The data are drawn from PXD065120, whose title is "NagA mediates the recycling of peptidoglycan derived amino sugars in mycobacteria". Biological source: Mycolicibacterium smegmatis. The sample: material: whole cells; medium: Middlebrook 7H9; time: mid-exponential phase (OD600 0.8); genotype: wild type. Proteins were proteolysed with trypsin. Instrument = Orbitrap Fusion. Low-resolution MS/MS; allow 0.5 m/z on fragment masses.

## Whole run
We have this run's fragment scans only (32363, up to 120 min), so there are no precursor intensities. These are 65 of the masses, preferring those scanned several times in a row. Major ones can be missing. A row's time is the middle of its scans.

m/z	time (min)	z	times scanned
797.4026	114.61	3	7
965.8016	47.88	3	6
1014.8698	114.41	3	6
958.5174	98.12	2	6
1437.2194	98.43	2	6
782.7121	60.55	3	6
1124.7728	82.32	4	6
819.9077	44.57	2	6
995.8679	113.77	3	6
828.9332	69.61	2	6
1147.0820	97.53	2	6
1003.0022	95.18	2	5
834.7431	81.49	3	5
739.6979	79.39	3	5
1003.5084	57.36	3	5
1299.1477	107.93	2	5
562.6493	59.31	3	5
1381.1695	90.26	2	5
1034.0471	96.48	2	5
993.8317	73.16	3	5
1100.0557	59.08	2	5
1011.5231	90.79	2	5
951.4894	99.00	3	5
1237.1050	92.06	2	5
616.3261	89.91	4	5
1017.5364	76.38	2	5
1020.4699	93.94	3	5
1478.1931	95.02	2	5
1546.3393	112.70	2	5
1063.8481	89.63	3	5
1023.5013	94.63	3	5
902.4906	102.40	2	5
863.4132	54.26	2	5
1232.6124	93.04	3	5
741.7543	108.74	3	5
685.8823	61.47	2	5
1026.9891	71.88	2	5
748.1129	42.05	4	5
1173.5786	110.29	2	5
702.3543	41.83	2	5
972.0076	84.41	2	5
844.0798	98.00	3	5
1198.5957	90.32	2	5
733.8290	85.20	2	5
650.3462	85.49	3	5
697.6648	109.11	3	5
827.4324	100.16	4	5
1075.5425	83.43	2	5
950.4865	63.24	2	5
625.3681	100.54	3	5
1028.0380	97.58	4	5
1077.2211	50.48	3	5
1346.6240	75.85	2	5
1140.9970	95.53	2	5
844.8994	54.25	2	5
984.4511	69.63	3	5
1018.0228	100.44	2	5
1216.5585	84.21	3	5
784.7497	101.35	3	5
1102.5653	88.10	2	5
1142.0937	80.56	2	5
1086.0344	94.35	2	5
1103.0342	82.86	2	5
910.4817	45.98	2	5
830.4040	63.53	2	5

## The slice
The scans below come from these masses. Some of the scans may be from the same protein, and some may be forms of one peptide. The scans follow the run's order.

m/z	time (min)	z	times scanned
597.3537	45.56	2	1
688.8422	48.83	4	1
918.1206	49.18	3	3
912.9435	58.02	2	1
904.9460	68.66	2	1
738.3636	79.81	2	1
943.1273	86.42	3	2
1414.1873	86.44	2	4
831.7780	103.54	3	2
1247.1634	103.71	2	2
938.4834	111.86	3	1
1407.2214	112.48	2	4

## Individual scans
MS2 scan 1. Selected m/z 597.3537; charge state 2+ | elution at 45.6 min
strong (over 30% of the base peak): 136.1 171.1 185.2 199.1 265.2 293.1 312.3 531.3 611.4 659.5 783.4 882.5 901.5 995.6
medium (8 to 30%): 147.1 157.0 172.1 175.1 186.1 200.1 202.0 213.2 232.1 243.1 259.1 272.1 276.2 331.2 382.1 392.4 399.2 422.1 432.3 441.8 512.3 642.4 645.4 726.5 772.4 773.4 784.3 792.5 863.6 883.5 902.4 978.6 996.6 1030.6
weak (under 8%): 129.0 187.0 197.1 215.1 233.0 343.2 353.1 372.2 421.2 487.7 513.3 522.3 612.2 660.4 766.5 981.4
Peptide call: VVIVGDVLHSR
Est. probability: 99%
Fragment ions: 171.1 is a2, 175.1 is y1, 199.1 is b2, 312.3 is b3, 382.1 is y3-NH3, 392.4 is y7^2+, 399.2 is y3, 441.8 is y8^2+, 512.3 is y4, 611.4 is y5, 612.2 is y5 isotope, 726.5 is y6, 766.5 is y7-NH3, 783.4 is y7, 784.3 is y7 isotope, 882.5 is y8, 883.5 is y8 isotope, 995.6 is y9, 996.6 is y9 isotope

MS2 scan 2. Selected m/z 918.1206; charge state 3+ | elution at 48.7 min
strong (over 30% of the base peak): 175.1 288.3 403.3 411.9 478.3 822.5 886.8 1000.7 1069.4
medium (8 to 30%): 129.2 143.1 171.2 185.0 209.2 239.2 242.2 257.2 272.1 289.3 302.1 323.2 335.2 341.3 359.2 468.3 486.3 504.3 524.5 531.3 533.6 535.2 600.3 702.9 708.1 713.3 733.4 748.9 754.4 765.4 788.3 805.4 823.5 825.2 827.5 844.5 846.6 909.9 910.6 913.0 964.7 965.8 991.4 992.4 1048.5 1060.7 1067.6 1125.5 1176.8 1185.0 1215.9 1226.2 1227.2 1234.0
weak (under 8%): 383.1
Peptide call: GLMTTIHAYTQDQNLQDGPHKDLR
Est. probability: 99%
Fragment ions: 143.1 is a2, 171.2 is b2, 175.1 is y1, 288.3 is y2, 302.1 is b3, 383.1 is y6^2+, 403.3 is y3 or b4, 411.9 is y7^2+, 504.3 is b5, 531.3 is y4, 754.4 is b7, 765.4 is y6, 822.5 is y7, 823.5 is y7 isotope, 844.5 is b15^2+, 964.7 is y16^2+, 1226.2 is y21^2+

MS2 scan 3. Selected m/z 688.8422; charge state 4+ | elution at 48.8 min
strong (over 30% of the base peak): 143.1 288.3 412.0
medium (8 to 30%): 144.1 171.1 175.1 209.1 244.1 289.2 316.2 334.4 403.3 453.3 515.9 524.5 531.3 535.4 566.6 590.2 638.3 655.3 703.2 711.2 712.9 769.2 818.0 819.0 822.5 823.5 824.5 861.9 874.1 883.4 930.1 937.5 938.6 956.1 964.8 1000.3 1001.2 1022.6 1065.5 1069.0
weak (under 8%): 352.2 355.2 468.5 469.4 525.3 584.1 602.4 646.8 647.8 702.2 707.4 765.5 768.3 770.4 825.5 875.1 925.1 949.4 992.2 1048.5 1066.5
The same neutral mass as scan 2, at another charge and at about the same time. The peaks in common include scan 2's b2, y1, y2, y4, y6, y7, y7^2+ and y16^2+.
Peptide call: GLMTTIHAYTQDQNLQDGPHKDLR
Est. probability: 99%
Fragment ions: 143.1 is a2, 171.1 is b2, 175.1 is y1, 288.3 is y2, 403.3 is y3 or b4, 412.0 is y7^2+, 531.3 is y4, 646.8 is y11^2+, 711.2 is y12^2+, 712.9 is y18^3+, 765.5 is y6, 768.3 is y13^2+, 818.0 is y21^3+, 822.5 is y7, 825.5 is b8, 874.1 is y15-H2O^2+, 883.4 is y15^2+, 937.5 is y8, 964.8 is y16^2+, 1000.3 is y17^2+, 1048.5 is y9-NH3, 1065.5 is y9, 1066.5 is y9 isotope

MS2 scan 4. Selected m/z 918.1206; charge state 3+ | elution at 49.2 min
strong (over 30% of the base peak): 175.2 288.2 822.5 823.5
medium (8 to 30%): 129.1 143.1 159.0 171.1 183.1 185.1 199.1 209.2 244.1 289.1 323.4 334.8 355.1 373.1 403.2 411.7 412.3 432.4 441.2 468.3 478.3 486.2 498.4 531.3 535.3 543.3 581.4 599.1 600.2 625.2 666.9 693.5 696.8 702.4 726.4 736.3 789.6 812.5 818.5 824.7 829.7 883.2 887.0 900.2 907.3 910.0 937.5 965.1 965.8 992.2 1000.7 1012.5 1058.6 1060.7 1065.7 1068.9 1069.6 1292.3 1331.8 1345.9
Same precursor as scan 2 and at about the same time. Recurring here: scan 2's b2, y1, y2, y4 and y7.
Peptide call: GLMTTIHAYTQDQNLQDGPHKDLR
Est. probability: 99%
Fragment ions: 143.1 is a2, 171.1 is b2, 175.2 is y1, 288.2 is y2, 334.8 is y5^2+, 403.2 is b4 or y3, 486.2 is b5-H2O, 531.3 is y4, 666.9 is b12^2+, 726.4 is a7, 736.3 is b7-H2O, 822.5 is y7, 883.2 is y15^2+, 937.5 is y8, 1065.7 is y9

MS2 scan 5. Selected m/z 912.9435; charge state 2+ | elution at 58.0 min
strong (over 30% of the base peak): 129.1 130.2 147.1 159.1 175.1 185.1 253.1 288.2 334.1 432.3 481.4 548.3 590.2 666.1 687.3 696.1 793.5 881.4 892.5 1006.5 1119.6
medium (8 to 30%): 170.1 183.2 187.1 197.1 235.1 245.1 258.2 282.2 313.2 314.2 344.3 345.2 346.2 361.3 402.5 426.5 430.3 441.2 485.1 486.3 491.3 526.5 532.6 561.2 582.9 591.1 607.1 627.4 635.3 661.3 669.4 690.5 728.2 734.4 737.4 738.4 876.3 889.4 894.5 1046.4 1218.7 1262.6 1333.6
Peptide call: WM[+15.9949]SADVINVSASGSSVAK
Est. probability: 99%
Fragment ions: 129.1 is y1-H2O, 147.1 is y1, 334.1 is b2, 491.3 is y5, 548.3 is y6, 607.1 is b5, 635.3 is y7, 737.4 is y16-H2O^2+, 793.5 is y9, 892.5 is y10, 1006.5 is y11, 1119.6 is y12, 1218.7 is y13, 1333.6 is y14

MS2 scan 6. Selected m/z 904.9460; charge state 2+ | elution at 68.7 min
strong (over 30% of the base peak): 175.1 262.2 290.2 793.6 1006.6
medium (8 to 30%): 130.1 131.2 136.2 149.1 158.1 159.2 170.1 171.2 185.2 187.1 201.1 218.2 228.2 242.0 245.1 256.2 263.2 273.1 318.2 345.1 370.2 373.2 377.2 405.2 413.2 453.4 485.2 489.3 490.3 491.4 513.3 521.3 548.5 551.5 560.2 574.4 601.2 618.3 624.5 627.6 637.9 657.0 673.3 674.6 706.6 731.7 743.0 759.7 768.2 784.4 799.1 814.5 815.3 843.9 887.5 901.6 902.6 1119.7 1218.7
Relative to scan 5, this peptide measures about 15.99 Da lighter. Recurring here: scan 5's y9, y11, y12 and y13. Moved by the same mass: that scan's b2 to 318.2.
Peptide call: WMSADVINVSASGSSVAK
Est. probability: 99%
Fragment ions: 130.1 is y1-NH3, 218.2 is y2, 290.2 is a2, 318.2 is b2, 377.2 is a3, 405.2 is b3, 706.6 is y8, 793.6 is y9, 1006.6 is y11, 1119.7 is y12, 1218.7 is y13

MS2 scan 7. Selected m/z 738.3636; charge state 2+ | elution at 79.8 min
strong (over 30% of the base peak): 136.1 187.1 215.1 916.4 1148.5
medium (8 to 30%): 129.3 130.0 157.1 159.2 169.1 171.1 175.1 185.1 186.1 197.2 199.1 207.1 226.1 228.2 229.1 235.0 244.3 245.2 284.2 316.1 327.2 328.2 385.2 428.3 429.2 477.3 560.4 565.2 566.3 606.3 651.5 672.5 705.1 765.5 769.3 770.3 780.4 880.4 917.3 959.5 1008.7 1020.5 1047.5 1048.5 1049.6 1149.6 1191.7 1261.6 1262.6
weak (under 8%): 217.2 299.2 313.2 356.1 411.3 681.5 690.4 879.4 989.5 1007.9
Peptide call: TIITMFYENSTR
Est. probability: 99%
Fragment ions: 136.1 is Y immonium, 157.1 is y1-H2O, 175.1 is y1, 187.1 is a2, 197.2 is b2-H2O, 215.1 is b2, 328.2 is b3, 385.2 is y6^2+, 411.3 is b4-H2O, 429.2 is b4, 477.3 is y4, 560.4 is b5, 606.3 is y5, 690.4 is b6-NH3, 769.3 is y6, 916.4 is y7, 917.3 is y7 isotope, 1047.5 is y8, 1048.5 is y8 isotope, 1148.5 is y9, 1149.6 is y9 isotope, 1261.6 is y10, 1262.6 is y10 isotope

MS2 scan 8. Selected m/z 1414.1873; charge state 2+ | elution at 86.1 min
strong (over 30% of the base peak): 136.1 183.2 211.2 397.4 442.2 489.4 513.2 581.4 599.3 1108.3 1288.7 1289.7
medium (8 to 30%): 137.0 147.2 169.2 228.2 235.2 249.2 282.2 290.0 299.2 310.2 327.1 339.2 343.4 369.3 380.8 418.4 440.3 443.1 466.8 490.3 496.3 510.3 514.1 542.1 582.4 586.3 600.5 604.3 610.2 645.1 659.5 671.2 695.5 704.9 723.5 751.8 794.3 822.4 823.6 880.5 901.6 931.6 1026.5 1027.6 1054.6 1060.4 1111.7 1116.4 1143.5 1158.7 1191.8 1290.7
Peptide call: YYDAPIVSSDIVTDPHSSLYDAGLTK
Est. probability: 99%
Fragment ions: 147.2 is y1, 299.2 is a2, 327.1 is b2, 418.4 is y4, 442.2 is b3, 443.1 is b3 isotope, 489.4 is y5, 490.3 is y5 isotope, 513.2 is b4, 514.1 is b4 isotope, 586.3 is y6-H2O, 604.3 is y6, 610.2 is b5, 723.5 is b6, 822.4 is b7, 880.5 is y8, 1054.6 is y10, 1191.8 is y11, 1288.7 is y12, 1289.7 is y12 isotope

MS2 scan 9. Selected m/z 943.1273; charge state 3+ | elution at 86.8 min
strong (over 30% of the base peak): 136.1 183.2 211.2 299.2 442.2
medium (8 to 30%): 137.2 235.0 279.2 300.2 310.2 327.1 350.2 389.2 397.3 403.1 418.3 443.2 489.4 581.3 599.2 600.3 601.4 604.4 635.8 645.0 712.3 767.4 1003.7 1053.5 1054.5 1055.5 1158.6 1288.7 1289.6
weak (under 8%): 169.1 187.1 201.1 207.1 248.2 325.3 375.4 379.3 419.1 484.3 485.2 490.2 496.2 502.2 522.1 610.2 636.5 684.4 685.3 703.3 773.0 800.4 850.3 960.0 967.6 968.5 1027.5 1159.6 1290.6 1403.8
Same neutral mass as scan 8, at another charge. The peaks in common include scan 8's b2, b3, b5, y4, y5, y6, y10 and y12.
Peptide call: YYDAPIVSSDIVTDPHSSLYDAGLTK
Est. probability: 99%
Fragment ions: 136.1 is Y immonium, 248.2 is y2, 299.2 is a2, 327.1 is b2, 418.3 is y4, 442.2 is b3, 443.2 is b3 isotope, 484.3 is y9^2+, 485.2 is a4, 489.4 is y5, 490.2 is y5 isotope, 604.4 is y6, 610.2 is b5, 645.0 is y12^2+, 767.4 is y7, 960.0 is y18^2+, 967.6 is y9, 1003.7 is y19^2+, 1054.5 is y10, 1055.5 is y10 isotope, 1288.7 is y12, 1403.8 is y13

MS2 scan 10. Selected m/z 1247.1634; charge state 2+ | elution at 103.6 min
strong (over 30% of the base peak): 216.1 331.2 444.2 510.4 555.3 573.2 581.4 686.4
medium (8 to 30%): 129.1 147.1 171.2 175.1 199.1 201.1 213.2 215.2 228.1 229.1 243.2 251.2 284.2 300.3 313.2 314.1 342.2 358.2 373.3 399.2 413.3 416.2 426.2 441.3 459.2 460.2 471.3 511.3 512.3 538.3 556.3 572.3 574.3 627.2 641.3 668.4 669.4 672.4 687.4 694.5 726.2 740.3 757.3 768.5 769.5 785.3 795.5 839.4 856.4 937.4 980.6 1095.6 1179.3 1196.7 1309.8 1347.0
Peptide call: NTDIEIVAVNDLTDNATLAHLLK
Est. probability: 99%
Fragment ions: 129.1 is y1-H2O, 147.1 is y1, 199.1 is b2-NH3, 216.1 is b2, 243.2 is y2-NH3, 313.2 is b3-H2O, 331.2 is b3, 373.3 is y3, 416.2 is a4, 426.2 is b4-H2O, 444.2 is b4, 510.4 is y4, 511.3 is y4 isotope, 555.3 is b5-H2O, 573.2 is b5, 574.3 is b5 isotope, 581.4 is y5, 668.4 is b6-H2O, 669.4 is b6-NH3, 686.4 is b6, 687.4 is b6 isotope, 694.5 is y6, 757.3 is a7, 785.3 is b7, 795.5 is y7, 839.4 is b8-NH3, 856.4 is b8, 980.6 is y9, 1095.6 is y10, 1196.7 is y11, 1309.8 is y12

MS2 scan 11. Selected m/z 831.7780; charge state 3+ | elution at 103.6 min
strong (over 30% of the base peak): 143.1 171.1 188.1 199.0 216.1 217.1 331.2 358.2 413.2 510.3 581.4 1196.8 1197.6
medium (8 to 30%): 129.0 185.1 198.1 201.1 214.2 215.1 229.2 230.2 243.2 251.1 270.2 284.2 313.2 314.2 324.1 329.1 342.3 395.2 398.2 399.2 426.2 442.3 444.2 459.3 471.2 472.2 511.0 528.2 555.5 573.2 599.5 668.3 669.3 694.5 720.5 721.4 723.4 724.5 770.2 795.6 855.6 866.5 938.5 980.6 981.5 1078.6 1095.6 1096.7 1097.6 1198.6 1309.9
The same neutral mass as scan 10, in a different charge state and at about the same time. The peaks in common include scan 10's y4, y5, y6, y7, y9, y10, y11 and y12.
Peptide call: NTDIEIVAVNDLTDNATLAHLLK
Est. probability: 99%
Fragment ions: 188.1 is a2, 198.1 is b2-H2O, 216.1 is b2, 243.2 is y2-NH3, 314.2 is b3-NH3, 331.2 is b3, 426.2 is b4-H2O, 444.2 is b4, 510.3 is y4, 573.2 is b5, 581.4 is y5, 668.3 is b6-H2O, 694.5 is y6, 770.2 is y14^2+, 795.6 is y7, 866.5 is y8, 938.5 is b9-NH3, 980.6 is y9, 981.5 is y9 isotope, 1078.6 is y10-NH3, 1095.6 is y10, 1096.7 is y10 isotope, 1196.8 is y11, 1197.6 is y11 isotope, 1309.9 is y12

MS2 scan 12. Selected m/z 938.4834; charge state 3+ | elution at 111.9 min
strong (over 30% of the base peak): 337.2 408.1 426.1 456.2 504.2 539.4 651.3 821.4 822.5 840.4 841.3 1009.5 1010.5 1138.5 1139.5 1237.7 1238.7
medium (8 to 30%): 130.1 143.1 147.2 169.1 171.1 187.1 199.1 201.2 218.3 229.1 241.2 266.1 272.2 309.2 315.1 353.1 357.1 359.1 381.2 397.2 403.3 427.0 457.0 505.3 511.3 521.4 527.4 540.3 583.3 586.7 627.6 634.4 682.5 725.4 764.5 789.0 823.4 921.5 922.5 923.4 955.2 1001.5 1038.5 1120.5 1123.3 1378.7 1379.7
Peptide call: EGPAALPWGDLGVDVVVESTGIFTNAAK
Est. probability: 99%
Fragment ions: 130.1 is y1-NH3, 147.2 is y1, 187.1 is b2, 218.3 is y2, 266.1 is b3-H2O, 272.2 is y3-NH3, 337.2 is b4-H2O, 403.3 is y4, 408.1 is b5-H2O, 426.1 is b5, 427.0 is b5 isotope, 504.2 is y5, 539.4 is b6, 540.3 is b6 isotope, 651.3 is y6, 764.5 is y7, 789.0 is b16^2+, 821.4 is y8, 922.5 is y9, 1009.5 is y10, 1010.5 is y10 isotope, 1120.5 is y11-H2O, 1138.5 is y11, 1237.7 is y12, 1238.7 is y12 isotope, 1378.7 is b14, 1379.7 is b14 isotope

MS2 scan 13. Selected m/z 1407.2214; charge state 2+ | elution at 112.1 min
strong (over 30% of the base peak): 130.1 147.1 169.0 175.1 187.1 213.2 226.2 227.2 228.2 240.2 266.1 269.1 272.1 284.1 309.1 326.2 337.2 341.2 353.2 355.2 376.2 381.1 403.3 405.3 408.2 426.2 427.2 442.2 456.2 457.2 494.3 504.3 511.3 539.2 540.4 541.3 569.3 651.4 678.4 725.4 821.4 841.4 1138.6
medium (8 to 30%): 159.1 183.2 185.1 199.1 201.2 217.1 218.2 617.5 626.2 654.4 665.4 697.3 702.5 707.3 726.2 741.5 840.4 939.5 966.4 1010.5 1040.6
The same neutral mass as scan 12, at another charge and at about the same time. Shared peaks include that scan's b6, y1, y2, y4, y5, y6, y8 and y11.
Peptide call: EGPAALPWGDLGVDVVVESTGIFTNAAK
Est. probability: 90%
Fragment ions: 147.1 is y1, 187.1 is b2, 201.2 is y2-NH3, 218.2 is y2, 266.1 is b3-H2O, 284.1 is b3, 337.2 is b4-H2O, 355.2 is b4, 403.3 is y4, 408.2 is b5-H2O, 426.2 is b5, 427.2 is b5 isotope, 504.3 is y5, 539.2 is b6, 540.4 is b6 isotope, 651.4 is y6, 821.4 is y8, 966.4 is a10, 1138.6 is y11

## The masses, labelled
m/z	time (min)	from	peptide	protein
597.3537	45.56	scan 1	VVIVGDVLHSR	pyrB
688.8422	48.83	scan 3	GLMTTIHAYTQDQNLQDGPHKDLR	gapA
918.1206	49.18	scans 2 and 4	GLMTTIHAYTQDQNLQDGPHKDLR	gapA
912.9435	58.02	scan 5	WM[+15.9949]SADVINVSASGSSVAK	pyrB
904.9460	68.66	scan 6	WMSADVINVSASGSSVAK	pyrB
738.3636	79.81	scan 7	TIITMFYENSTR	pyrB
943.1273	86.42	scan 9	YYDAPIVSSDIVTDPHSSLYDAGLTK	gapA
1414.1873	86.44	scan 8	YYDAPIVSSDIVTDPHSSLYDAGLTK	gapA
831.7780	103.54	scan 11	NTDIEIVAVNDLTDNATLAHLLK	gapA
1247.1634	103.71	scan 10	NTDIEIVAVNDLTDNATLAHLLK	gapA
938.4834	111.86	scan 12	EGPAALPWGDLGVDVVVESTGIFTNAAK	gapA
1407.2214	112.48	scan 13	EGPAALPWGDLGVDVVVESTGIFTNAAK	gapA

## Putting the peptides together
- Scans 1, 5, 6 and 7: 3 peptides of Aspartate carbamoyltransferase catalytic subunit (pyrB, A0QWS1). These scans cover residues 46-57, 68-85 and 164-174 of its 318 residues.
- Scans 2, 3, 4, 8, 9, 10, 11, 12 and 13: 4 peptides of Glyceraldehyde-3-phosphate dehydrogenase (gapA, A0QWW2). These scans cover residues 30-52, 86-113, 180-203 and 282-307 of its 340 residues.